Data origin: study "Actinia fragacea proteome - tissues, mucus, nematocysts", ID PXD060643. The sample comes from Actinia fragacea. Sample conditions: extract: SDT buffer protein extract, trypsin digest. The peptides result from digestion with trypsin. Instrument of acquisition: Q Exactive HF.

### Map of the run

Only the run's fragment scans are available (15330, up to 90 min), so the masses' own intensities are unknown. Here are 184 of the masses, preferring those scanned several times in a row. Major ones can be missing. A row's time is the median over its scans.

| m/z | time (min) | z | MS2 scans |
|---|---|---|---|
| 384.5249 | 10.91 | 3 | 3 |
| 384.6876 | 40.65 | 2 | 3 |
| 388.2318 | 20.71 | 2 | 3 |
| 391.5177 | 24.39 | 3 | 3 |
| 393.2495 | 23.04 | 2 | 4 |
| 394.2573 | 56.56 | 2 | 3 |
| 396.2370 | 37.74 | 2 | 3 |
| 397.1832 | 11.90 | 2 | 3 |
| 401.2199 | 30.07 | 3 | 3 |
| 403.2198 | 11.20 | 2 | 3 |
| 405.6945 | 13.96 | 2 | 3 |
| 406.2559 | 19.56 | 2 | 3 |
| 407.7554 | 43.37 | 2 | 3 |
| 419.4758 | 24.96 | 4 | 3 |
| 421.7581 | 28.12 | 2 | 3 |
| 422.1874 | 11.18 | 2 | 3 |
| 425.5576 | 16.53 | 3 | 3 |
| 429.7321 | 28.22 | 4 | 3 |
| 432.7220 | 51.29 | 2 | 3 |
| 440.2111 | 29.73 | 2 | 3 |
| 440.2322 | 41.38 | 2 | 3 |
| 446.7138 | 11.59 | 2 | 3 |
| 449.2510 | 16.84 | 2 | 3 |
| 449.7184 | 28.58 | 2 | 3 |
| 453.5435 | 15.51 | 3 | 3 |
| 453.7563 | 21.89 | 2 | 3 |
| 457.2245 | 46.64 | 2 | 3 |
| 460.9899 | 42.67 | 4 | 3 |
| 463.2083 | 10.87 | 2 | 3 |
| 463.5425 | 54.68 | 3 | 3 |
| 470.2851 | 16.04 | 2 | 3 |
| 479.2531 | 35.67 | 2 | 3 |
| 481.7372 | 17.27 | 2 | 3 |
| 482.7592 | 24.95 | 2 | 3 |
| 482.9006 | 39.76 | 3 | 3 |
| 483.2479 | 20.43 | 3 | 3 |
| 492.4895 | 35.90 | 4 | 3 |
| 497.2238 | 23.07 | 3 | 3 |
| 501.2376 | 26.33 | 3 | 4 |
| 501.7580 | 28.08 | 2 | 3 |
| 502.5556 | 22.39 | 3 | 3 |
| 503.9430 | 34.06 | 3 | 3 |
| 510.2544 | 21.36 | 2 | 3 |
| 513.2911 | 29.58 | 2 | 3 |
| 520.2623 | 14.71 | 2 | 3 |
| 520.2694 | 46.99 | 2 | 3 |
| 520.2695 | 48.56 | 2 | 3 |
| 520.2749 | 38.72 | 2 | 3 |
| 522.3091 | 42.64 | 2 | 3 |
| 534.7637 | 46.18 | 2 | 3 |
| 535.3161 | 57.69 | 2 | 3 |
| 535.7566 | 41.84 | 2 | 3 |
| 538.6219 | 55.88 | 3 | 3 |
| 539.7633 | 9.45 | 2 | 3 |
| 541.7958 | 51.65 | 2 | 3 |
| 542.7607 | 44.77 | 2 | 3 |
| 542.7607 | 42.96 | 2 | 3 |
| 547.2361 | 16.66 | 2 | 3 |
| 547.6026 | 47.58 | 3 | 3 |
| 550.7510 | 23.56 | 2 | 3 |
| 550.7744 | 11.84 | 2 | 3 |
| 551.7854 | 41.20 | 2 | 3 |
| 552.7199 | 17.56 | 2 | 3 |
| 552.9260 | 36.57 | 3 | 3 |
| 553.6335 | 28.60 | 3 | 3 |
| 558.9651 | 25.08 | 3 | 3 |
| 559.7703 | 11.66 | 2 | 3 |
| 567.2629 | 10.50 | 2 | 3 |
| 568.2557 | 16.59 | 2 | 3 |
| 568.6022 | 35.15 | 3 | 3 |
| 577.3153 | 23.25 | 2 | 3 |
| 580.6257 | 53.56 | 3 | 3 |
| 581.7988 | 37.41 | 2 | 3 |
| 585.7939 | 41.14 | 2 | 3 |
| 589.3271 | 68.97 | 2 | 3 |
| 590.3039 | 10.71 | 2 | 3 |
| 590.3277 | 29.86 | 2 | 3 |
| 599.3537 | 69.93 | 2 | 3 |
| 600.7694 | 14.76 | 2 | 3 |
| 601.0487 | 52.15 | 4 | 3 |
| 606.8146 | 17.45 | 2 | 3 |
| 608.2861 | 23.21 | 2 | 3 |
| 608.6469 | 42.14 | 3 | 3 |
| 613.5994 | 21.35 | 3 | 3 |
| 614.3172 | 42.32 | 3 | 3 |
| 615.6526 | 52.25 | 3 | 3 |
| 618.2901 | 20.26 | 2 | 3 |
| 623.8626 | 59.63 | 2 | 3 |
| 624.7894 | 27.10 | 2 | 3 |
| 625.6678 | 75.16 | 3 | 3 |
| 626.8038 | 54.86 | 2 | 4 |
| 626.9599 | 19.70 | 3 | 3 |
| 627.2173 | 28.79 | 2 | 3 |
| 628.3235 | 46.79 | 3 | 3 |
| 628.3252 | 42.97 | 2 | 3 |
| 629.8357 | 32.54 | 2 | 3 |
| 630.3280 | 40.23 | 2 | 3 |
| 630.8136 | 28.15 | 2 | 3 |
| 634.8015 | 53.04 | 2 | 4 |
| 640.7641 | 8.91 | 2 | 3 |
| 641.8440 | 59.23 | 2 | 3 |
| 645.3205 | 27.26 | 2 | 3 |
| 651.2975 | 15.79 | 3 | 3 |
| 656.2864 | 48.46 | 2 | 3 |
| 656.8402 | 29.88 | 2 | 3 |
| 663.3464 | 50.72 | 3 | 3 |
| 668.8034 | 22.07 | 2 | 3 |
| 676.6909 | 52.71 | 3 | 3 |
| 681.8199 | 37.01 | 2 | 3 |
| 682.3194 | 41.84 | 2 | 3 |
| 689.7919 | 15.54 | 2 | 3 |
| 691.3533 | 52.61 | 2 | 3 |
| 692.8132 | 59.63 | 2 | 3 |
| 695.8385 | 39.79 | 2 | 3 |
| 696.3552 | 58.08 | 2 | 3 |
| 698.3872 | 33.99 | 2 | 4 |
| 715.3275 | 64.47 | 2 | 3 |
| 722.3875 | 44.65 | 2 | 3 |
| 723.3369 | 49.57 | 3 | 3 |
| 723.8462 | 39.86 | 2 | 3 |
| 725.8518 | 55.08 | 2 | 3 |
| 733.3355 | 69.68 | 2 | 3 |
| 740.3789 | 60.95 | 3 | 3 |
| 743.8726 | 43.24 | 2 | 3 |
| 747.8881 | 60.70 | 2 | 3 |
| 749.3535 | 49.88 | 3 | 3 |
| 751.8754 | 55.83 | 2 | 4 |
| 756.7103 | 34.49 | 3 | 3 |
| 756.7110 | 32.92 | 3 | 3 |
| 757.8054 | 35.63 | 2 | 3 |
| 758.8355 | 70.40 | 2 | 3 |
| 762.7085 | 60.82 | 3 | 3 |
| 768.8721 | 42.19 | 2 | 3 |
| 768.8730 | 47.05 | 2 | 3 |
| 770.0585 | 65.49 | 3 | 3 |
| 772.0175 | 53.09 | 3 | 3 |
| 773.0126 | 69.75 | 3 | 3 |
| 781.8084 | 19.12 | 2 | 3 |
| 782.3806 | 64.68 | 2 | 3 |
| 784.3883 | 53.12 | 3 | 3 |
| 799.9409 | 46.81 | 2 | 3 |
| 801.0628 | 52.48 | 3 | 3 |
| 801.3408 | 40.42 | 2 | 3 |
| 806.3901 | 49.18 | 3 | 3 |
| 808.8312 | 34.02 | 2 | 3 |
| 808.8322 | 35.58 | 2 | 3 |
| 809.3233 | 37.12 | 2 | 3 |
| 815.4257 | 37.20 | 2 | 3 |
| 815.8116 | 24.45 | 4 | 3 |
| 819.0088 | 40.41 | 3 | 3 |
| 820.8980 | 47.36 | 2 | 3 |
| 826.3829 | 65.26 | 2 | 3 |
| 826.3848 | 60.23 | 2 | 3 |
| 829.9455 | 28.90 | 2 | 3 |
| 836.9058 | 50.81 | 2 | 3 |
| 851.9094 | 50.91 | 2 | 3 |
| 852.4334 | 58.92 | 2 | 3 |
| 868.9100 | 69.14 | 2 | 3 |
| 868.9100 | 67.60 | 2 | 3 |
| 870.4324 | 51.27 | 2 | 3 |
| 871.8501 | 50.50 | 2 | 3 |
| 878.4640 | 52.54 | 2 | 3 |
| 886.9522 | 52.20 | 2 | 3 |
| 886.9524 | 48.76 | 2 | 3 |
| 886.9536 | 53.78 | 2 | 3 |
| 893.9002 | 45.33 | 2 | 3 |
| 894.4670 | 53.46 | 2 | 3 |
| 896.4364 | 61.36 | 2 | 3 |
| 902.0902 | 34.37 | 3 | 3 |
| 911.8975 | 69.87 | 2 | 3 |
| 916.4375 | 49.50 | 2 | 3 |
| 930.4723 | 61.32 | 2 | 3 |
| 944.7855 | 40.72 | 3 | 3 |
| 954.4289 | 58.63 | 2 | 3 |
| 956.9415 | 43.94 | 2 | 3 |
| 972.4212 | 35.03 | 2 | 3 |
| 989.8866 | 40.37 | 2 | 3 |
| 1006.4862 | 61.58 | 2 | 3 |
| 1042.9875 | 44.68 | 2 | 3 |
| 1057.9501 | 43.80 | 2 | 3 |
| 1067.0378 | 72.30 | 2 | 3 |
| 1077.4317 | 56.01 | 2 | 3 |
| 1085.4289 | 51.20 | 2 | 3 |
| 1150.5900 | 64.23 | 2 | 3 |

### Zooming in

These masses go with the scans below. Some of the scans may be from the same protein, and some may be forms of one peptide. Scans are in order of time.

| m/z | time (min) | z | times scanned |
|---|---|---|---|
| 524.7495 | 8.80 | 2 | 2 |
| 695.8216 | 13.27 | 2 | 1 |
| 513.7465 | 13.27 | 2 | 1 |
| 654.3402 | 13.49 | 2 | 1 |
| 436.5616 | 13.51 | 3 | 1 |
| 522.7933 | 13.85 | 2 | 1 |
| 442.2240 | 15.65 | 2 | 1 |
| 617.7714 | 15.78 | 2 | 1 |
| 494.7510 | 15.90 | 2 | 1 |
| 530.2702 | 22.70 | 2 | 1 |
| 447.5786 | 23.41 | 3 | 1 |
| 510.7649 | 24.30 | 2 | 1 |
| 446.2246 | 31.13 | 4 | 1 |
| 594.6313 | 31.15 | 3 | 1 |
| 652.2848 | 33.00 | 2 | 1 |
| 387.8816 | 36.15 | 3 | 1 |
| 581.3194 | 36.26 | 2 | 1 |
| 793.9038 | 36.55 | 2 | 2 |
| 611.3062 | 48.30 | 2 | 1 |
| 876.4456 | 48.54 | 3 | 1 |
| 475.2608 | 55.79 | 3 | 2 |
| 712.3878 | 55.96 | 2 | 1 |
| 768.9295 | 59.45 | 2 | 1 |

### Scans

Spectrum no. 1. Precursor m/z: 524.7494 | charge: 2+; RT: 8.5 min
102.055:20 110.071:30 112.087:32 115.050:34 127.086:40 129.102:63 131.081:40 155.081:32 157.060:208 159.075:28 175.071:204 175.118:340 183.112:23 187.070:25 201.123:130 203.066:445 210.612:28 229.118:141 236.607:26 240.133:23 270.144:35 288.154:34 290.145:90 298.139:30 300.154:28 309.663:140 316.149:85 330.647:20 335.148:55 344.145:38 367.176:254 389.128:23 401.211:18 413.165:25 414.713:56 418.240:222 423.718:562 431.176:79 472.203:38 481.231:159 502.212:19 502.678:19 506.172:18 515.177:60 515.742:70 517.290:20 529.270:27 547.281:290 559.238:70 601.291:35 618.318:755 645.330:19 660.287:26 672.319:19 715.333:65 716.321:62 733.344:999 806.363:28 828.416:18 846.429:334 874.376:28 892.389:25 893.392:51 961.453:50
Best match: SDLDAEKDR (confidence 99%)
From: Major antigen-like (LOC116302485, A0A6P8ILG1, Actinia tenebrosa)
Marked peaks: 102.06 [immonium E], 112.09 [immonium R-NH3], 159.08 [DA-CO internal], 175.07 [a2], 175.12 [y1], 187.07 [DA internal], 201.12 [DL-CO internal], 203.07 [b2], 229.12 [DL internal], 288.15 [a3], 290.15 [y2], 298.14 [b3-H2O], 300.15 [LDA internal], 309.66 [y5 2+], 316.15 [b3], 344.15 [DLD internal], 367.18 [y6 2+], 401.21 [y3-NH3], 413.17 [b4-H2O], 414.71 [y7-H2O 2+], 418.24 [y3], 423.72 [y7 2+], 431.18 [b4], 481.23 [y8 2+], 502.21 [b5], 515.74 [precursor-H2O 2+], 529.27 [y4-H2O], 547.28 [y4], 601.29 [y5-NH3], 618.32 [y5], 715.33 [y6-H2O], 716.32 [y6-NH3], 733.34 [y6], 828.42 [y7-H2O], 846.43 [y7], 874.38 [b8], 961.45 [y8]

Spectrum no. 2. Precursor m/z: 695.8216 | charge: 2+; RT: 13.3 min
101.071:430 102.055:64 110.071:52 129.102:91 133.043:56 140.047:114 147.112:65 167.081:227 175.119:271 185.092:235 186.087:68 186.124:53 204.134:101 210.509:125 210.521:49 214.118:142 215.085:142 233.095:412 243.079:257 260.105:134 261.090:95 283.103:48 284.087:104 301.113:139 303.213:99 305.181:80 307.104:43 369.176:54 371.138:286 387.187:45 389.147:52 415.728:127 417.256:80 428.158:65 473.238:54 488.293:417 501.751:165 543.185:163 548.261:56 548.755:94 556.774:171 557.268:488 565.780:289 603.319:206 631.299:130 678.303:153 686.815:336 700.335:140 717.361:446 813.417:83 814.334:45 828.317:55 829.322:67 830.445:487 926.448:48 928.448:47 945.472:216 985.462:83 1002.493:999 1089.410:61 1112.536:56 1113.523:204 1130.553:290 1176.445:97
Best match: EMQGDLNDANKR (confidence 99%)
From: Major antigen-like (LOC116302485, A0A6P8ILG1, Actinia tenebrosa)
Marked peaks: 101.07 [immonium Q], 102.06 [a1], 175.12 [y1], 186.09 [QG internal], 233.10 [a2], 243.08 [b2-H2O], 260.11 [MQ internal], 261.09 [b2], 301.11 [QGD internal], 303.21 [y2], 371.14 [b3-H2O], 389.15 [b3], 415.73 [y7 2+], 417.26 [y3], 428.16 [b4-H2O], 473.24 [y8 2+], 488.29 [y4], 501.75 [y9 2+], 543.19 [b5-H2O], 556.77 [y10-H2O 2+], 557.27 [y10-NH3 2+], 565.78 [y10 2+], 603.32 [y5], 631.30 [y11 2+], 686.82 [precursor-H2O 2+], 700.34 [y6-NH3], 717.36 [y6], 813.42 [y7-NH3], 830.45 [y7], 928.45 [y8-NH3], 945.47 [y8], 985.46 [y9-NH3], 1002.49 [y9], 1112.54 [y10-H2O], 1113.52 [y10-NH3], 1130.55 [y10]

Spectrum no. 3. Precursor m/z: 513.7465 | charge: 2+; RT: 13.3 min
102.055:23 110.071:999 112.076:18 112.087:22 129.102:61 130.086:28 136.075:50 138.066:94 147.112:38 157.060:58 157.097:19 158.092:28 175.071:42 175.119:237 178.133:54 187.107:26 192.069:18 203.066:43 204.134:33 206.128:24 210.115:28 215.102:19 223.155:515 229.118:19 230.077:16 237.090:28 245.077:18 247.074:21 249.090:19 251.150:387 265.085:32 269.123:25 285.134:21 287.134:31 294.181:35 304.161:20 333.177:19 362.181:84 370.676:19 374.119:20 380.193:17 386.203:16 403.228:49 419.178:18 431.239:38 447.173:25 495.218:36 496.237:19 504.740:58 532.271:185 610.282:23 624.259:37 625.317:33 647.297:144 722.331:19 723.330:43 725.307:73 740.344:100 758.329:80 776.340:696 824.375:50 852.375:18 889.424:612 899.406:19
Best match: HLEDEVER (confidence 99%)
From: Major antigen-like (LOC116302485, A0A6P8ILG1, Actinia tenebrosa)
Marked peaks: 102.06 [immonium E], 110.07 [immonium H], 112.09 [immonium R-NH3], 158.09 [y1-NH3], 175.12 [y1], 223.16 [a2], 229.12 [EV internal], 245.08 [ED internal], 251.15 [b2], 287.13 [y2-NH3], 304.16 [y2], 362.18 [b3-H2O], 374.12 [EDE internal], 380.19 [b3], 386.20 [y3-NH3], 403.23 [y3], 495.22 [b4], 504.74 [precursor-H2O 2+], 532.27 [y4], 624.26 [b5], 647.30 [y5], 723.33 [b6], 758.33 [y6-H2O], 776.34 [y6], 824.38 [a7], 852.38 [b7], 889.42 [y7]

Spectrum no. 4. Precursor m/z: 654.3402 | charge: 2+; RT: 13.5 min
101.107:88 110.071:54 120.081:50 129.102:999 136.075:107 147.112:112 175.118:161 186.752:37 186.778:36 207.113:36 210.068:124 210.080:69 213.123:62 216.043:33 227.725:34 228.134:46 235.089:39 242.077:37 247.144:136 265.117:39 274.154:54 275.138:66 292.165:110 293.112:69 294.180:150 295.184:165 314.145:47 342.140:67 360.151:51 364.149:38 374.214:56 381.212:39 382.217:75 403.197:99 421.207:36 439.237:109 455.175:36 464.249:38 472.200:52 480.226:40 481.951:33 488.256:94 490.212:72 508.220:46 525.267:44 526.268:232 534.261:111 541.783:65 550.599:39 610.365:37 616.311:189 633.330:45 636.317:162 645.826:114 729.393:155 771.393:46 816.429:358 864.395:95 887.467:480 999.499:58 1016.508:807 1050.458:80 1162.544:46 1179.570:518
Best match: KYEASLQNAQR (confidence 99%)
From: Major antigen-like (LOC116302485, A0A6P8ILG1, Actinia tenebrosa)
Marked peaks: 101.11 [a1], 136.08 [immonium Y], 175.12 [y1], 265.12 [YE-CO internal], 274.15 [b2-H2O], 275.14 [b2-NH3], 292.17 [b2], 293.11 [YE internal], 314.15 [QNA internal], 364.15 [YEA internal], 374.21 [y3], 403.20 [b3-H2O], 421.21 [b3], 488.26 [y4], 616.31 [y5], 645.83 [precursor-NH3 2+], 729.39 [y6], 816.43 [y7], 887.47 [y8], 1016.51 [y9], 1162.54 [y10-NH3], 1179.57 [y10]

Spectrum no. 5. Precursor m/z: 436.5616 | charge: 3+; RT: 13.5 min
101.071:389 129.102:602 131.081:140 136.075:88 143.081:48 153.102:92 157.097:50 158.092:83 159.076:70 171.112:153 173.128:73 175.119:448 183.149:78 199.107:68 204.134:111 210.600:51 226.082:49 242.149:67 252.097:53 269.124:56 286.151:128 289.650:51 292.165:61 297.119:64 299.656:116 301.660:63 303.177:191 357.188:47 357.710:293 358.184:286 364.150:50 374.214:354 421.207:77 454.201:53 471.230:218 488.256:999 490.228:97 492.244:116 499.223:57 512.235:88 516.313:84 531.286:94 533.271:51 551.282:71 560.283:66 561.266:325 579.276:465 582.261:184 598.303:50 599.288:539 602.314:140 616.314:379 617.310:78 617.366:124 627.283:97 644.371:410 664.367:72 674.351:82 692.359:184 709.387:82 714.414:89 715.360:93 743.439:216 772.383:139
The same neutral mass as scan 4, at another charge and at about the same time. The peaks in common include that scan's b2, b3, y1, y3, y4 and y5.
Best match: KYEASLQNAQR (confidence 99%)
From: Major antigen-like (LOC116302485, A0A6P8ILG1, Actinia tenebrosa)
Marked peaks: 101.07 [immonium Q], 131.08 [AS-CO internal], 136.08 [immonium Y], 158.09 [y1-NH3], 159.08 [AS internal], 175.12 [y1], 242.15 [LQ internal], 286.15 [y2-NH3], 292.17 [b2], 303.18 [y2], 357.19 [y3-NH3], 364.15 [YEA internal], 374.21 [y3], 421.21 [b3], 471.23 [y4-NH3], 488.26 [y4], 492.24 [b4], 551.28 [a5], 561.27 [b5-H2O], 579.28 [b5], 599.29 [y5-NH3], 616.31 [y5], 664.37 [a6], 674.35 [b6-H2O], 692.36 [b6]

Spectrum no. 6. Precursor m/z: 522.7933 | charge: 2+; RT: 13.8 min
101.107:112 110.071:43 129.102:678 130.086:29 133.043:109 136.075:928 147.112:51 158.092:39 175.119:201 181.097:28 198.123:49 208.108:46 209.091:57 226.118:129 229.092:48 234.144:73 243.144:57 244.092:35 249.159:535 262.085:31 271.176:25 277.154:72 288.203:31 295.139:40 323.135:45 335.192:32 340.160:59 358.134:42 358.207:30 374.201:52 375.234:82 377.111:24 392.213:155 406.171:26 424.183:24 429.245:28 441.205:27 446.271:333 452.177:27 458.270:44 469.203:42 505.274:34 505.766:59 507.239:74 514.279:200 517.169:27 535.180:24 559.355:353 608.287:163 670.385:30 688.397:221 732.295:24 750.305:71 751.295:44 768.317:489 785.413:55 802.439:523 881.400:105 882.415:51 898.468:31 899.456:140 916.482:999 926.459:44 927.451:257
Best match: KNNEIASLR (confidence 99%)
From: Major antigen-like (LOC116302485, A0A6P8ILG1, Actinia tenebrosa)
Marked peaks: 101.11 [a1], 158.09 [y1-NH3], 175.12 [y1], 226.12 [b2-NH3], 229.09 [NN internal], 243.14 [b2], 244.09 [NE internal], 271.18 [y2-NH3], 288.20 [y2], 340.16 [b3-NH3], 358.13 [NNE internal], 358.21 [y3-NH3], 375.23 [y3], 429.25 [y4-NH3], 446.27 [y4], 469.20 [b4-NH3], 514.28 [precursor-NH3 2+], 559.36 [y5], 670.39 [y6-H2O], 688.40 [y6], 785.41 [y7-NH3], 802.44 [y7], 898.47 [y8-H2O], 899.46 [y8-NH3], 916.48 [y8]

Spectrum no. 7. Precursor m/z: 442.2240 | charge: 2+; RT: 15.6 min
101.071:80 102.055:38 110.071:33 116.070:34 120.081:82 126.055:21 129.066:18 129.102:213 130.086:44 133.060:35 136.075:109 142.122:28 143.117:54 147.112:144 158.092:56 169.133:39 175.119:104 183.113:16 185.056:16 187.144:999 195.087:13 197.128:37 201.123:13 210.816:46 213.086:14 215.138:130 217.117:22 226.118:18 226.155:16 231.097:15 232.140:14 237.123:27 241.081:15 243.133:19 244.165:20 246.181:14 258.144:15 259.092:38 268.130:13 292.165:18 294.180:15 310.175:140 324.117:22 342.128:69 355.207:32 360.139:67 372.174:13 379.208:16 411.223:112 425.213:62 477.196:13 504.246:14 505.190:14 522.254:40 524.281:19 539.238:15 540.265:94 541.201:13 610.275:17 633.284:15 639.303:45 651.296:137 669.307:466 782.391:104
Best match: TLEETYK (confidence 99%)
From: Major antigen-like (LOC116302485, A0A6P8ILG1, Actinia tenebrosa)
Marked peaks: 102.06 [immonium E], 129.10 [y1-H2O], 130.09 [y1-NH3], 136.08 [immonium Y], 147.11 [y1], 187.14 [a2], 197.13 [b2-H2O], 213.09 [ET-H2O internal], 215.14 [b2], 231.10 [ET internal], 241.08 [EE-H2O internal], 243.13 [LE internal], 259.09 [EE internal], 292.17 [y2-H2O], 310.18 [y2], 342.13 [EET-H2O internal], 360.14 [EET internal], 372.17 [LEE internal], 411.22 [y3], 522.25 [y4-H2O], 540.27 [y4], 651.30 [y5-H2O], 669.31 [y5], 782.39 [y6]

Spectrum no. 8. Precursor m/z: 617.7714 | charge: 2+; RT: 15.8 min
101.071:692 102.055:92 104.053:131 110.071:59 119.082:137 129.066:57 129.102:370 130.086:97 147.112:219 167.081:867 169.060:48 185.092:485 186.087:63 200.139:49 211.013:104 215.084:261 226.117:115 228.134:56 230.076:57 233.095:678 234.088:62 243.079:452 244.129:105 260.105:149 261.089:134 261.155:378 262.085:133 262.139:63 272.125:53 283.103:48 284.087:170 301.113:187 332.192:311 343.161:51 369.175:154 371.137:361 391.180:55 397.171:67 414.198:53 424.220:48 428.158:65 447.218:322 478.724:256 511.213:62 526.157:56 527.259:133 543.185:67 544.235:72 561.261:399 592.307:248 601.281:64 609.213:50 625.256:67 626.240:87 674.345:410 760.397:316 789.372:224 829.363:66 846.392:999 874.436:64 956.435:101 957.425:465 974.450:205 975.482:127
Relative to scan 2, this peptide measures about 156.10 Da lighter. Shared peaks include that scan's b2. Moved by the same mass: scan 2's y2 to 147.11 (y1 here), y3 to 261.16 (y2 here), y4 to 332.19 (y3 here), y5 to 447.22 (y4 here), y6 to 561.26 (y5 here).
Best match: EMQGDLNDANK (confidence 99%)
From: Major antigen-like (LOC116302485, A0A6P8ILG1, Actinia tenebrosa)
Marked peaks: 101.07 [immonium Q], 102.06 [a1], 104.05 [immonium M], 129.10 [y1-H2O], 130.09 [y1-NH3], 147.11 [y1], 186.09 [QG internal], 200.14 [LN-CO internal], 228.13 [LN internal], 230.08 [ND internal], 233.10 [a2], 243.08 [b2-H2O], 244.13 [y2-NH3], 260.11 [MQ internal], 261.09 [b2], 261.16 [y2], 301.11 [QGD internal], 332.19 [y3], 343.16 [DLN internal], 371.14 [b3-H2O], 414.20 [QGDL internal], 428.16 [b4-H2O], 447.22 [y4], 478.72 [y9-H2O 2+], 543.19 [b5-H2O], 544.24 [y5-NH3], 561.26 [y5], 674.35 [y6], 789.37 [y7], 829.36 [y8-NH3], 846.39 [y8], 956.44 [y9-H2O], 957.43 [y9-NH3], 974.45 [y9]

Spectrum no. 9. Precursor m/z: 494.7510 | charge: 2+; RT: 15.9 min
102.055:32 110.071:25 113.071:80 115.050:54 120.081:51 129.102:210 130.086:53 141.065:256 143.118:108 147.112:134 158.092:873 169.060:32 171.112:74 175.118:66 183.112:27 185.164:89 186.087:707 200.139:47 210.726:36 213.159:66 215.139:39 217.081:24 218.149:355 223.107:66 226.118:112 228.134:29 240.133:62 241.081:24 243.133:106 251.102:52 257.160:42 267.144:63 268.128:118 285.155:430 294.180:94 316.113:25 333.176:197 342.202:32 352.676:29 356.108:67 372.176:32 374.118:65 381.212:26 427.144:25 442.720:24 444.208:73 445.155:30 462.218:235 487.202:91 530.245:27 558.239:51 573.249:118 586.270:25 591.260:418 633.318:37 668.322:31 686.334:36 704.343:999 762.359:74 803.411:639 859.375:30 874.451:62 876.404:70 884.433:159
Best match: NAVLEEDAK (confidence 99%)
From: Major antigen-like (LOC116302485, A0A6P8ILG1, Actinia tenebrosa)
Marked peaks: 102.06 [immonium E], 129.10 [y1-H2O], 130.09 [y1-NH3], 143.12 [AV-CO internal], 147.11 [y1], 158.09 [a2], 169.06 [b2-NH3], 171.11 [AV internal], 185.16 [VL-CO internal], 186.09 [b2], 200.14 [y2-H2O], 213.16 [VL internal], 215.14 [LE-CO internal], 218.15 [y2], 243.13 [LE internal], 257.16 [a3], 267.14 [b3-H2O], 268.13 [b3-NH3], 285.16 [b3], 316.11 [EDA internal], 333.18 [y3], 342.20 [VLE internal], 352.68 [y6 2+], 356.11 [EED-H2O internal], 372.18 [LEE internal], 374.12 [EED internal], 381.21 [b4-NH3], 444.21 [y4-H2O], 445.16 [EEDA internal], 462.22 [y4], 487.20 [LEED internal], 573.25 [y5-H2O], 591.26 [y5], 686.33 [y6-H2O], 704.34 [y6], 803.41 [y7], 874.45 [y8]

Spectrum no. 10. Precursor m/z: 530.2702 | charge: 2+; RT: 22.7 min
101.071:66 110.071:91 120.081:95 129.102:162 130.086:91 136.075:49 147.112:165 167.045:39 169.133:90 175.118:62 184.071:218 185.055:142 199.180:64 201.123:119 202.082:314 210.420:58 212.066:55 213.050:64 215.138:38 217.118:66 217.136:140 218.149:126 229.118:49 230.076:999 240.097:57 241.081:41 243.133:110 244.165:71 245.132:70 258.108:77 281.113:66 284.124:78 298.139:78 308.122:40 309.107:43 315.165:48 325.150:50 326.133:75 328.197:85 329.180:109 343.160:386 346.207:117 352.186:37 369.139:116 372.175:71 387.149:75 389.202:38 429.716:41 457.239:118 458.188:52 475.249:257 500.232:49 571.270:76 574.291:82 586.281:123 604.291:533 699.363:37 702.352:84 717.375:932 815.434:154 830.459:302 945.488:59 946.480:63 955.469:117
Best match: NDILEEQAK (confidence 99%)
From: Major antigen-like (LOC116302485, A0A6P8ILG1, Actinia tenebrosa)
Marked peaks: 101.07 [immonium Q], 129.10 [y1-H2O], 130.09 [y1-NH3], 147.11 [y1], 201.12 [y2-NH3], 202.08 [a2], 212.07 [b2-H2O], 213.05 [b2-NH3], 215.14 [LE-CO internal], 218.15 [y2], 229.12 [DI internal], 230.08 [b2], 240.10 [EQ-H2O internal], 243.13 [LE internal], 258.11 [EQ internal], 315.17 [a3], 325.15 [b3-H2O], 326.13 [b3-NH3], 328.20 [y3-H2O], 329.18 [y3-NH3], 343.16 [b3], 346.21 [y3], 369.14 [EEQ-H2O internal], 372.18 [LEE internal], 387.15 [EEQ internal], 457.24 [y4-H2O], 458.19 [EEQA internal], 475.25 [y4], 500.23 [LEEQ internal], 586.28 [y5-H2O], 604.29 [y5], 699.36 [y6-H2O], 717.38 [y6], 830.46 [y7], 945.49 [y8]

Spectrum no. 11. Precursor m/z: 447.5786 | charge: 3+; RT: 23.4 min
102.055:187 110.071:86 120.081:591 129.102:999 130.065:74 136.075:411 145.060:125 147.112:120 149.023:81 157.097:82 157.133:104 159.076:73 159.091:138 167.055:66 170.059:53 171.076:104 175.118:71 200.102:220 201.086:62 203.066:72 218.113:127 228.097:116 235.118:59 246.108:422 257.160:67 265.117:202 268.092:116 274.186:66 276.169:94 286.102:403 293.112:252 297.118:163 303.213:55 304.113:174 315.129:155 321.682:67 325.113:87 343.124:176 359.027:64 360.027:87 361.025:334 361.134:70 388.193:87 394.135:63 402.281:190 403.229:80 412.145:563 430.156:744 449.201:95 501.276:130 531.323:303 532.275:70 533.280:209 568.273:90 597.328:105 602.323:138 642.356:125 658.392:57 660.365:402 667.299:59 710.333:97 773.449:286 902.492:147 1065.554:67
Best match: FKYEIEEVRK (confidence 99%)
From: Major antigen-like (LOC116302485, A0A6P8ILG1, Actinia tenebrosa)
Marked peaks: 102.06 [immonium E], 120.08 [immonium F], 129.10 [y1-H2O], 136.08 [immonium Y], 147.11 [y1], 257.16 [y4-H2O 2+], 276.17 [b2], 303.21 [y2], 321.68 [y5-H2O 2+], 402.28 [y3], 531.32 [y4], 533.28 [y8 2+], 568.27 [b4], 597.33 [y9 2+], 642.36 [y5-H2O], 660.37 [y5], 773.45 [y6], 902.49 [y7], 1065.55 [y8]

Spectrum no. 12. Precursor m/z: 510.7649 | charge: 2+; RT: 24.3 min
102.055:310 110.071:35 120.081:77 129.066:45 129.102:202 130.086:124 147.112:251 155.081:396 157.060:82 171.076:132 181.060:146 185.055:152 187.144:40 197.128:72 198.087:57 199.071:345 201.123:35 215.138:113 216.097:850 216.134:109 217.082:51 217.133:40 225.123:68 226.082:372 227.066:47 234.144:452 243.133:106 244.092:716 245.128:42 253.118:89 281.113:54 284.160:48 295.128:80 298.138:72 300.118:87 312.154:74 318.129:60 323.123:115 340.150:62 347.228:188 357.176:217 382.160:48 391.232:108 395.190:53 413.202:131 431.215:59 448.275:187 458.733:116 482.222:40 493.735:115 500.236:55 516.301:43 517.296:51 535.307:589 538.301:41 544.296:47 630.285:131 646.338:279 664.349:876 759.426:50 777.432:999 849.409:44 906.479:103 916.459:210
Best match: NELESTLSK (confidence 99%)
From: Major antigen-like (LOC116302485, A0A6P8ILG1, Actinia tenebrosa)
Marked peaks: 102.06 [immonium E], 129.10 [y1-H2O], 130.09 [y1-NH3], 147.11 [y1], 187.14 [TL-CO internal], 197.13 [TL-H2O internal], 199.07 [ES-H2O internal], 201.12 [LS internal], 215.14 [TL internal], 216.10 [a2], 216.13 [y2-H2O], 217.08 [ES internal], 225.12 [EL-H2O internal], 226.08 [b2-H2O], 227.07 [b2-NH3], 234.14 [y2], 243.13 [EL internal], 244.09 [b2], 300.12 [EST-H2O internal], 318.13 [EST internal], 340.15 [b3-NH3], 347.23 [y3], 357.18 [b3], 431.22 [LEST internal], 448.28 [y4], 517.30 [y5-H2O], 535.31 [y5], 646.34 [y6-H2O], 664.35 [y6], 759.43 [y7-H2O], 777.43 [y7], 906.48 [y8]

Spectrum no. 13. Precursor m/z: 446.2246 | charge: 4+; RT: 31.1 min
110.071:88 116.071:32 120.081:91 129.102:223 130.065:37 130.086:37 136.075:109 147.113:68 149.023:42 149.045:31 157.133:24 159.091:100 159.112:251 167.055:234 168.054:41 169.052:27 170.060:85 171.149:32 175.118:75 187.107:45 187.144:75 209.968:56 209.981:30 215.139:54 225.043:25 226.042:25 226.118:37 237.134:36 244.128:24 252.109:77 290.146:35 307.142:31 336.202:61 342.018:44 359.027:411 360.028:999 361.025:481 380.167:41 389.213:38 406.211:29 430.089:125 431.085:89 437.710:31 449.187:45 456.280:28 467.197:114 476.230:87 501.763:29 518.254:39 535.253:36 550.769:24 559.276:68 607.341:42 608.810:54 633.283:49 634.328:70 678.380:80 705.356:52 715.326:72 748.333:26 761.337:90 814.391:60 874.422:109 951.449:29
Best match: NHQSVVDKLQDEVDR (confidence 99%)
From: Major antigen-like (LOC116302485, A0A6P8ILG1, Actinia tenebrosa)
Marked peaks: 110.07 [immonium H], 175.12 [y1], 252.11 [b2], 290.15 [y2], 380.17 [b3], 389.21 [y3], 406.21 [y10 3+], 437.71 [y7 2+], 449.19 [b4-H2O], 467.20 [b4], 501.76 [y8 2+], 518.25 [y4], 550.77 [y9-NH3 2+], 559.28 [y9 2+], 608.81 [y10 2+], 633.28 [y5], 761.34 [y6], 874.42 [y7]

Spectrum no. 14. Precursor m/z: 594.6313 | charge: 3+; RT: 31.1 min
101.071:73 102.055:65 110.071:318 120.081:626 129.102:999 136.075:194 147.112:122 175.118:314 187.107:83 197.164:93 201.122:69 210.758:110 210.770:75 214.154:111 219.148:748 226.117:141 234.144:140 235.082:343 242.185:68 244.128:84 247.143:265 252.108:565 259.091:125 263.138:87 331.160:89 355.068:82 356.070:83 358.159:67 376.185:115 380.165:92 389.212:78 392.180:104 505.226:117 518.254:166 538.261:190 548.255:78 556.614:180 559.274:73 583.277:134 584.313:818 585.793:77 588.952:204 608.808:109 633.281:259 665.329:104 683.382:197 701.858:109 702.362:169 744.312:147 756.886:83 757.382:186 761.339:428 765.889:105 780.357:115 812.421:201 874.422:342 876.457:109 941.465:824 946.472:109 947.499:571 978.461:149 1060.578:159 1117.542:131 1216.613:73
The same neutral mass as scan 13, at another charge and at about the same time. Shared peaks include that scan's y1, y3, y4, y5, y6, y7, y9 2+ and y10 2+.
Best match: NHQSVVDKLQDEVDR (confidence 99%)
From: Major antigen-like (LOC116302485, A0A6P8ILG1, Actinia tenebrosa)
Marked peaks: 101.07 [immonium Q], 102.06 [immonium E], 110.07 [immonium H], 175.12 [y1], 235.08 [b2-NH3], 252.11 [b2], 380.17 [b3], 389.21 [y3], 518.25 [y4], 548.26 [b5-H2O], 556.61 [y14 3+], 559.27 [y9 2+], 588.95 [precursor-NH3 3+], 608.81 [y10 2+], 633.28 [y5], 665.33 [b6], 701.86 [y12 2+], 702.36 [y12 2+ isotope], 744.31 [y6-NH3], 756.89 [y13-H2O 2+], 761.34 [y6], 765.89 [y13 2+], 780.36 [b7], 874.42 [y7], 1117.54 [y9], 1216.61 [y10]

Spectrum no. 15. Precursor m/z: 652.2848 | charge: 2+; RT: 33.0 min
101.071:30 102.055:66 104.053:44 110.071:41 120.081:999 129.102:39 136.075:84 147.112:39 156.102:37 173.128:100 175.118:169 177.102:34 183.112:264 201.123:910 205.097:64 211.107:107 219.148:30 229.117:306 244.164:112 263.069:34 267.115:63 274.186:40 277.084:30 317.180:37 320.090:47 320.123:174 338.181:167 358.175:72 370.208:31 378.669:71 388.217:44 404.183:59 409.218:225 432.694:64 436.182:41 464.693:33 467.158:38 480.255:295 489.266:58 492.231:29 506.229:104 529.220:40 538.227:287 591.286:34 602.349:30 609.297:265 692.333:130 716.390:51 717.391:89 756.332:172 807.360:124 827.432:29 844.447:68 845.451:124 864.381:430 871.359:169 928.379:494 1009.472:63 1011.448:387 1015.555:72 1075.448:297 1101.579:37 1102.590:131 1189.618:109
Best match: EVFGDM[Oxidation]EAAYR (confidence 99%)
From: Major antigen-like (LOC116302485, A0A6P8ILG1, Actinia tenebrosa)
Marked peaks: 102.06 [a1], 104.05 [immonium M], 120.08 [immonium F], 136.08 [immonium Y], 175.12 [y1], 177.10 [FG-CO internal], 201.12 [a2], 205.10 [FG internal], 211.11 [b2-H2O], 229.12 [b2], 263.07 [DM[Oxidation] internal], 277.08 [M[Oxidation]E internal], 320.09 [GDM[Oxidation] internal], 320.12 [FGD internal], 338.18 [y2], 358.18 [b3-H2O], 378.67 [y6 2+], 404.18 [y7-CH4SO 2+], 409.22 [y3], 432.69 [y8-CH4SO 2+], 436.18 [y7 2+], 464.69 [y8 2+], 467.16 [FGDM[Oxidation] internal], 480.26 [y4], 506.23 [y9-CH4SO 2+], 529.22 [y9-H2O 2+], 538.23 [y9 2+], 591.29 [y5-H2O], 609.30 [y5], 692.33 [y6-CH4SO], 756.33 [y6], 807.36 [y7-CH4SO], 864.38 [y8-CH4SO], 871.36 [y7], 928.38 [y8], 1011.45 [y9-CH4SO], 1075.45 [y9]
Probable co-eluting peptide: ISSGLQNLTGSPK [z=2] - 147.11 [y1], 244.16 [y2], 388.22 [y4], 489.27 [y5], 602.35 [y6], 716.39 [y7], 844.45 [y8], 1101.58 [y11]

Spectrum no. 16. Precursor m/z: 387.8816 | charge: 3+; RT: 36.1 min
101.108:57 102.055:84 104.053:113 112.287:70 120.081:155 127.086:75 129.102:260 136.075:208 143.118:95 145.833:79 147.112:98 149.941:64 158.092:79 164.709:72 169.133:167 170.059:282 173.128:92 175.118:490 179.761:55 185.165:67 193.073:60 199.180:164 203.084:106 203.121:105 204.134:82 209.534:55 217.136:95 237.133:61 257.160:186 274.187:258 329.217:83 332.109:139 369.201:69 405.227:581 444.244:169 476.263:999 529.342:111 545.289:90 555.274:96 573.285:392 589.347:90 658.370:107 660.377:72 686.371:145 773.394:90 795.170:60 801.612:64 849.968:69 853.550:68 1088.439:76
Best match: KLSDELAMVR (confidence 99%)
From: Major antigen-like (LOC116302485, A0A6P8ILG1, Actinia tenebrosa)
Marked peaks: 101.11 [a1], 102.06 [immonium E], 104.05 [immonium M], 158.09 [y1-NH3], 175.12 [y1], 203.08 [AM internal], 257.16 [y2-NH3], 274.19 [y2], 329.22 [b3], 332.11 [SDE internal], 405.23 [y3], 444.24 [b4], 476.26 [y4], 545.29 [a5], 555.27 [b5-H2O], 573.29 [b5], 589.35 [y5], 686.37 [b6]

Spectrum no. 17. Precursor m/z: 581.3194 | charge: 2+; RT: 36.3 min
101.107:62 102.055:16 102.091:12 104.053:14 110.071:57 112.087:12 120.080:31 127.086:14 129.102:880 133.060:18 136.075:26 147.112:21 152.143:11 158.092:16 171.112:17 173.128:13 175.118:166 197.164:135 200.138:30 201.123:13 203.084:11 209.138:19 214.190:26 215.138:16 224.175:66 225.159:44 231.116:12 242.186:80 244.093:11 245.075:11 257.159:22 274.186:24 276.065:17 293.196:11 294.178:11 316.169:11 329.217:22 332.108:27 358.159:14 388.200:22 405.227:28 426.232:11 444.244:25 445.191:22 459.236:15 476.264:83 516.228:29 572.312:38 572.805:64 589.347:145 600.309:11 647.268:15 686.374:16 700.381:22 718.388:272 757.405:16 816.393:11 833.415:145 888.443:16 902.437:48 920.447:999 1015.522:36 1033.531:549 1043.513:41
The same neutral mass as scan 16, at another charge and at about the same time. Recurring here: scan 16's b3, b4, b6, y1, y2, y3, y4 and y5.
Best match: KLSDELAMVR (confidence 99%)
From: Major antigen-like (LOC116302485, A0A6P8ILG1, Actinia tenebrosa)
Marked peaks: 101.11 [a1], 102.06 [immonium E], 104.05 [immonium M], 112.09 [immonium R-NH3], 158.09 [y1-NH3], 173.13 [LS-CO internal], 175.12 [y1], 201.12 [LS internal], 203.08 [AM internal], 214.19 [a2], 224.18 [b2-H2O], 225.16 [b2-NH3], 231.12 [MV internal], 242.19 [b2], 245.08 [DE internal], 257.16 [y2-NH3], 274.19 [y2], 316.17 [LAM internal], 329.22 [b3], 332.11 [SDE internal], 358.16 [DEL internal], 388.20 [y3-NH3], 405.23 [y3], 426.23 [b4-H2O], 444.24 [b4], 445.19 [LSDE internal], 459.24 [y4-NH3], 476.26 [y4], 572.31 [precursor-H2O 2+], 572.81 [precursor-NH3 2+], 589.35 [y5], 686.37 [b6], 700.38 [y6-H2O], 718.39 [y6], 757.41 [b7], 816.39 [y7-NH3], 833.42 [y7], 888.44 [b8], 902.44 [y8-H2O], 920.45 [y8], 1015.52 [y9-H2O], 1033.53 [y9]

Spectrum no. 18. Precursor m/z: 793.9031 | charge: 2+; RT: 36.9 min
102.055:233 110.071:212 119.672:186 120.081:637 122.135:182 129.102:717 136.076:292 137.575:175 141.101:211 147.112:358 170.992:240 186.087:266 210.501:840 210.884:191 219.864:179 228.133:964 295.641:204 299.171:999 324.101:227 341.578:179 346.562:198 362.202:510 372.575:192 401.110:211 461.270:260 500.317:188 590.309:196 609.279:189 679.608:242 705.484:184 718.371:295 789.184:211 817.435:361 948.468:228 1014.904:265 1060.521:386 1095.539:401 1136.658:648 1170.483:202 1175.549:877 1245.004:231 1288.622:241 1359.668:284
Best match: INALDNEVQEVNTK (confidence 99%)
From: Major antigen-like (LOC116302485, A0A6P8ILG1, Actinia tenebrosa)
Marked peaks: 102.06 [immonium E], 129.10 [y1-H2O], 147.11 [y1], 228.13 [b2], 299.17 [b3], 362.20 [y3], 461.27 [y4], 590.31 [y5], 718.37 [y6], 817.44 [y7], 1060.52 [y9], 1175.55 [y10], 1288.62 [y11], 1359.67 [y12]

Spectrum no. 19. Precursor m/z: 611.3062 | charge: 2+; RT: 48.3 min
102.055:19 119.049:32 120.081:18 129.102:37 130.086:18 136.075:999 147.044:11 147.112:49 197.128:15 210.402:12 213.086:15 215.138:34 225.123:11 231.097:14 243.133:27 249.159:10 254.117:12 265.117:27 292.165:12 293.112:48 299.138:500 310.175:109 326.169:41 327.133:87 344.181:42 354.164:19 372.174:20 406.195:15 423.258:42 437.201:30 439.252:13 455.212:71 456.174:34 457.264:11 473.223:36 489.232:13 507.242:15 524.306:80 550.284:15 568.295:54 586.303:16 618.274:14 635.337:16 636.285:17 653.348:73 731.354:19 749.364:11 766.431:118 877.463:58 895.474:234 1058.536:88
Best match: YYEIETLYK (confidence 99%)
From: Major antigen-like (LOC116302485, A0A6P8ILG1, Actinia tenebrosa)
Marked peaks: 102.06 [immonium E], 129.10 [y1-H2O], 130.09 [y1-NH3], 136.08 [immonium Y], 147.11 [y1], 197.13 [TL-H2O internal], 213.09 [ET-H2O internal], 215.14 [TL internal], 225.12 [EI-H2O internal], 231.10 [ET internal], 243.13 [EI internal], 265.12 [YE-CO internal], 292.17 [y2-H2O], 293.11 [YE internal], 299.14 [a2], 310.18 [y2], 326.17 [IET-H2O internal], 327.13 [b2], 344.18 [IET internal], 354.16 [EIE-H2O internal], 372.17 [EIE internal], 406.20 [YEI internal], 423.26 [y3], 456.17 [b3], 457.26 [IETL internal], 473.22 [EIET internal], 507.24 [ETLY internal], 524.31 [y4], 635.34 [y5-H2O], 653.35 [y5], 766.43 [y6], 877.46 [y7-H2O], 895.47 [y7], 1058.54 [y8]

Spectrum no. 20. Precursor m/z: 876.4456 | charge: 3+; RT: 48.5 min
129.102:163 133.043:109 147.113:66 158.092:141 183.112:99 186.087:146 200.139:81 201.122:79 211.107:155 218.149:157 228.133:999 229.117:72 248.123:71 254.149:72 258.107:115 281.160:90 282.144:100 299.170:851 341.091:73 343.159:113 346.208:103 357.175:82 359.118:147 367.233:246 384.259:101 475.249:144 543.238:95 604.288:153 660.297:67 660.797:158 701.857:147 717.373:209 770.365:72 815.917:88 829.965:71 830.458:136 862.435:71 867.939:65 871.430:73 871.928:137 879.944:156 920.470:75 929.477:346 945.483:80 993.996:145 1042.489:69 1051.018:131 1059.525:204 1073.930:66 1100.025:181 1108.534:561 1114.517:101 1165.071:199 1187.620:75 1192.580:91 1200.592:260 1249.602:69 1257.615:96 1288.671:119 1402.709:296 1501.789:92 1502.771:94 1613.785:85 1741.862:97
Relative to scan 18, this peptide measures about 1040.52 Da heavier. Shared peaks include scan 18's b2, b3 and y1. Shifted by that mass: scan 18's y3 to 1402.71 (y12 here), y4 to 1501.79 (y13 here).
Best match: INALDNEVQEVNTKNDILEEQAK (confidence 99%)
From: Major antigen-like (LOC116302485, A0A6P8ILG1, Actinia tenebrosa)
Marked peaks: 129.10 [y1-H2O], 147.11 [y1], 158.09 [NA-CO internal], 186.09 [NA internal], 200.14 [a2], 201.12 [y2-NH3], 211.11 [b2-NH3], 218.15 [y2], 228.13 [b2], 229.12 [LD internal], 258.11 [QE internal], 281.16 [b3-H2O], 282.14 [b3-NH3], 299.17 [b3], 343.16 [LDN internal], 346.21 [y3], 357.18 [EVQ internal], 359.12 [DNE internal], 475.25 [y4], 604.29 [y5], 701.86 [y12 2+], 717.37 [y6], 770.37 [b7], 815.92 [y14 2+], 830.46 [y7], 871.43 [y15-NH3 2+], 871.93 [y15-NH3 2+ isotope], 879.94 [y15 2+], 920.47 [y16-H2O 2+], 929.48 [y16 2+], 945.48 [y8], 994.00 [y17 2+], 1051.02 [y18 2+], 1059.53 [y9], 1100.03 [y19-NH3 2+], 1108.53 [y19 2+], 1165.07 [y20 2+], 1187.62 [y10], 1200.59 [y21 2+], 1257.62 [y22 2+], 1288.67 [y11], 1402.71 [y12], 1501.79 [y13], 1613.79 [y14-NH3], 1741.86 [y15-NH3]

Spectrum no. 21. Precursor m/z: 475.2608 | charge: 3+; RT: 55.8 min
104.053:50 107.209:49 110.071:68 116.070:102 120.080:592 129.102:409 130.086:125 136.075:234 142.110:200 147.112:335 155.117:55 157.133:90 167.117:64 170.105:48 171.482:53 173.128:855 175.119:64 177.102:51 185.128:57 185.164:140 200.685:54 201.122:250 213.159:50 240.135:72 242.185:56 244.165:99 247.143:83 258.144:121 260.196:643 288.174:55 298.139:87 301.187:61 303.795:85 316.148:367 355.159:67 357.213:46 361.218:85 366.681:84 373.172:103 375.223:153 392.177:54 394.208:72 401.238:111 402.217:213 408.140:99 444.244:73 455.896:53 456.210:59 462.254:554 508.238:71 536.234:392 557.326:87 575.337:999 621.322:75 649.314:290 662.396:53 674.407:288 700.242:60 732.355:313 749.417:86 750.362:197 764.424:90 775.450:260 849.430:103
Best match: KEDYLTVLSDLK (confidence 99%)
From: Major antigen-like (LOC116302485, A0A6P8ILG1, Actinia tenebrosa)
Marked peaks: 129.10 [y1-H2O], 130.09 [y1-NH3], 136.08 [immonium Y], 147.11 [y1], 173.13 [TV-CO internal], 185.16 [VL-CO internal], 201.12 [TV internal], 213.16 [VL internal], 240.14 [b2-H2O], 242.19 [y2-H2O], 258.14 [b2], 260.20 [y2], 288.17 [y5 2+], 298.14 [LSD-H2O internal], 316.15 [LSD internal], 355.16 [b3-H2O], 357.21 [y3-H2O], 366.68 [b6-H2O 2+], 373.17 [b3], 375.22 [y3], 392.18 [DYL internal], 401.24 [TVLS internal], 408.14 [EDY internal], 444.24 [y4-H2O], 462.25 [y4], 508.24 [a4], 536.23 [b4], 557.33 [y5-H2O], 575.34 [y5], 621.32 [a5], 649.31 [b5], 674.41 [y6], 732.36 [b6-H2O], 750.36 [b6], 775.45 [y7], 849.43 [b7]

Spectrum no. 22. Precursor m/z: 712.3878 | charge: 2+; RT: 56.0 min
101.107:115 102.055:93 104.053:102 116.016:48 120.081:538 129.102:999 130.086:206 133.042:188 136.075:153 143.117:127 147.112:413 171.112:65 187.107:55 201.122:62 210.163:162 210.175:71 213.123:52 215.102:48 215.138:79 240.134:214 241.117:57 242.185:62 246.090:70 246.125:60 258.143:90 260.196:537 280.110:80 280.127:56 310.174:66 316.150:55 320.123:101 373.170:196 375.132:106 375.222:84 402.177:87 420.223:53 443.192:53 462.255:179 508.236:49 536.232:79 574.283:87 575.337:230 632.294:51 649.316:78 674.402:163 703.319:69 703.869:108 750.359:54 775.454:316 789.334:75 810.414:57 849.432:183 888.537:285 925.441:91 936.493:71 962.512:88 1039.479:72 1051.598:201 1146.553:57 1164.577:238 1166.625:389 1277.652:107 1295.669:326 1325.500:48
Same neutral mass as scan 21, at another charge and at about the same time. The peaks in common include scan 21's b7, y1, y2, y3, y4, y5, y6 and y7.
Best match: KEDYLTVLSDLK (confidence 99%)
From: Major antigen-like (LOC116302485, A0A6P8ILG1, Actinia tenebrosa)
Marked peaks: 101.11 [a1], 102.06 [immonium E], 129.10 [y1-H2O], 130.09 [y1-NH3], 136.08 [immonium Y], 147.11 [y1], 201.12 [TV internal], 215.14 [LT internal], 240.13 [b2-H2O], 241.12 [b2-NH3], 242.19 [y2-H2O], 258.14 [b2], 260.20 [y2], 316.15 [LSD internal], 373.17 [b3], 375.22 [y3], 462.26 [y4], 508.24 [a4], 536.23 [b4], 574.28 [b10-NH3 2+], 575.34 [y5], 632.29 [b5-NH3], 649.32 [b5], 674.40 [y6], 703.87 [precursor-NH3 2+], 750.36 [b6], 775.45 [y7], 849.43 [b7], 888.54 [y8], 962.51 [b8], 1051.60 [y9], 1146.55 [b10-H2O], 1164.58 [b10], 1166.63 [y10], 1277.65 [b11], 1295.67 [y11]

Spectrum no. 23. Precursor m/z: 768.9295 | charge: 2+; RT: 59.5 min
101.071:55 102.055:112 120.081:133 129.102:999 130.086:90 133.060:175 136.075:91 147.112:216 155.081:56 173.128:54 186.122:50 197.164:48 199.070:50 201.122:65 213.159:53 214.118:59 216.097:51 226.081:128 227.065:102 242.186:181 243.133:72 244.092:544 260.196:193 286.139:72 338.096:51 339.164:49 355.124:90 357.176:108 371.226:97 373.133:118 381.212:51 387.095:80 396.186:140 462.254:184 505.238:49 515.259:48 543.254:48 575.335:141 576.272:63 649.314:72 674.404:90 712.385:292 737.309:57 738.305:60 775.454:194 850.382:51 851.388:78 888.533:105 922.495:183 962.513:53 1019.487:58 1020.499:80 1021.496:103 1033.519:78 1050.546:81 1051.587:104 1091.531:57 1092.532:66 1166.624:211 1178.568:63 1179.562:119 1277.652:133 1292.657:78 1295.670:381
Compared with scan 22, the neutral mass is about 113.08 Da heavier. Recurring here: that scan's y4, y5, y6, y7, y8, y9, y10 and y11. Moved by the same mass: scan 22's b2 to 371.23 (b3 here), b4 to 649.31 (b5 here), b7 to 962.51 (b8 here), b10 to 1277.65 (b11 here).
Best match: LKEDYLTVLSDLK (confidence 99%)
From: Major antigen-like (LOC116302485, A0A6P8ILG1, Actinia tenebrosa)
Marked peaks: 102.06 [immonium E], 129.10 [y1-H2O], 130.09 [y1-NH3], 136.08 [immonium Y], 147.11 [y1], 242.19 [b2], 260.20 [y2], 371.23 [b3], 462.25 [y4], 575.34 [y5], 649.31 [b5], 674.40 [y6], 712.39 [y12 2+], 775.45 [y7], 888.53 [y8], 962.51 [b8], 1051.59 [y9], 1166.62 [y10], 1277.65 [b11], 1295.67 [y11]
Probable co-eluting peptide: DQLSAGIIC[Carbamidomethyl]AGWDK [z=2] - 244.09 [b2], 357.18 [b3], 505.24 [y4], 576.27 [y5], 1019.49 [y9]

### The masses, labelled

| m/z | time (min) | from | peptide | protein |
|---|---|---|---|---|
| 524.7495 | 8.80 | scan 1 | SDLDAEKDR | Major antigen-like (A0A6P8ILG1) |
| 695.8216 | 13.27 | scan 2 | EMQGDLNDANKR | Major antigen-like (A0A6P8ILG1) |
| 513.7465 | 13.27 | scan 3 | HLEDEVER | Major antigen-like (A0A6P8ILG1) |
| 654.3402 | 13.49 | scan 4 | KYEASLQNAQR | Major antigen-like (A0A6P8ILG1) |
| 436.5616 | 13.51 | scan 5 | KYEASLQNAQR | Major antigen-like (A0A6P8ILG1) |
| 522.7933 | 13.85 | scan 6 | KNNEIASLR | Major antigen-like (A0A6P8ILG1) |
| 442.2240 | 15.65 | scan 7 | TLEETYK | Major antigen-like (A0A6P8ILG1) |
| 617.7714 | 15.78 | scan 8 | EMQGDLNDANK | Major antigen-like (A0A6P8ILG1) |
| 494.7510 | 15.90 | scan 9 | NAVLEEDAK | Major antigen-like (A0A6P8ILG1) |
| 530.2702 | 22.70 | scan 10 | NDILEEQAK | Major antigen-like (A0A6P8ILG1) |
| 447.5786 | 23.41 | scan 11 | FKYEIEEVRK | Major antigen-like (A0A6P8ILG1) |
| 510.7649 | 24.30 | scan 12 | NELESTLSK | Major antigen-like (A0A6P8ILG1) |
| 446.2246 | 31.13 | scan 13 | NHQSVVDKLQDEVDR | Major antigen-like (A0A6P8ILG1) |
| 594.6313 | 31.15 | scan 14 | NHQSVVDKLQDEVDR | Major antigen-like (A0A6P8ILG1) |
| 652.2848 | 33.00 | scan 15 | EVFGDM[Oxidation]EAAYR | Major antigen-like (A0A6P8ILG1) |
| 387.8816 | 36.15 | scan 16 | KLSDELAMVR | Major antigen-like (A0A6P8ILG1) |
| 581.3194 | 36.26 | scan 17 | KLSDELAMVR | Major antigen-like (A0A6P8ILG1) |
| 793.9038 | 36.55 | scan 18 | INALDNEVQEVNTK | Major antigen-like (A0A6P8ILG1) |
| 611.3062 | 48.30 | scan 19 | YYEIETLYK | Major antigen-like (A0A6P8ILG1) |
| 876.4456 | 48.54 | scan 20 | INALDNEVQEVNTKNDILEEQAK | Major antigen-like (A0A6P8ILG1) |
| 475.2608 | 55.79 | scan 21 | KEDYLTVLSDLK | Major antigen-like (A0A6P8ILG1) |
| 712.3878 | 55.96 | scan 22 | KEDYLTVLSDLK | Major antigen-like (A0A6P8ILG1) |
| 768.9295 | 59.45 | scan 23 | LKEDYLTVLSDLK | Major antigen-like (A0A6P8ILG1) |

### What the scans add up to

- Scans 1, 2, 3, 4, 5, 6, 7, 8, 9, 10, 11, 12, 13, 14, 15, 16, 17, 18, 19, 20, 21, 22 and 23: 19 peptides of Major antigen-like (LOC116302485, A0A6P8ILG1, Actinia tenebrosa). These scans cover residues 60-70, 72-81, 117-126, 146-154, 252-262, 535-543, 593-627, 637-644, 698-721, 1121-1133, 1179-1187, 1190-1196 and 1230-1238 of its 2835 residues.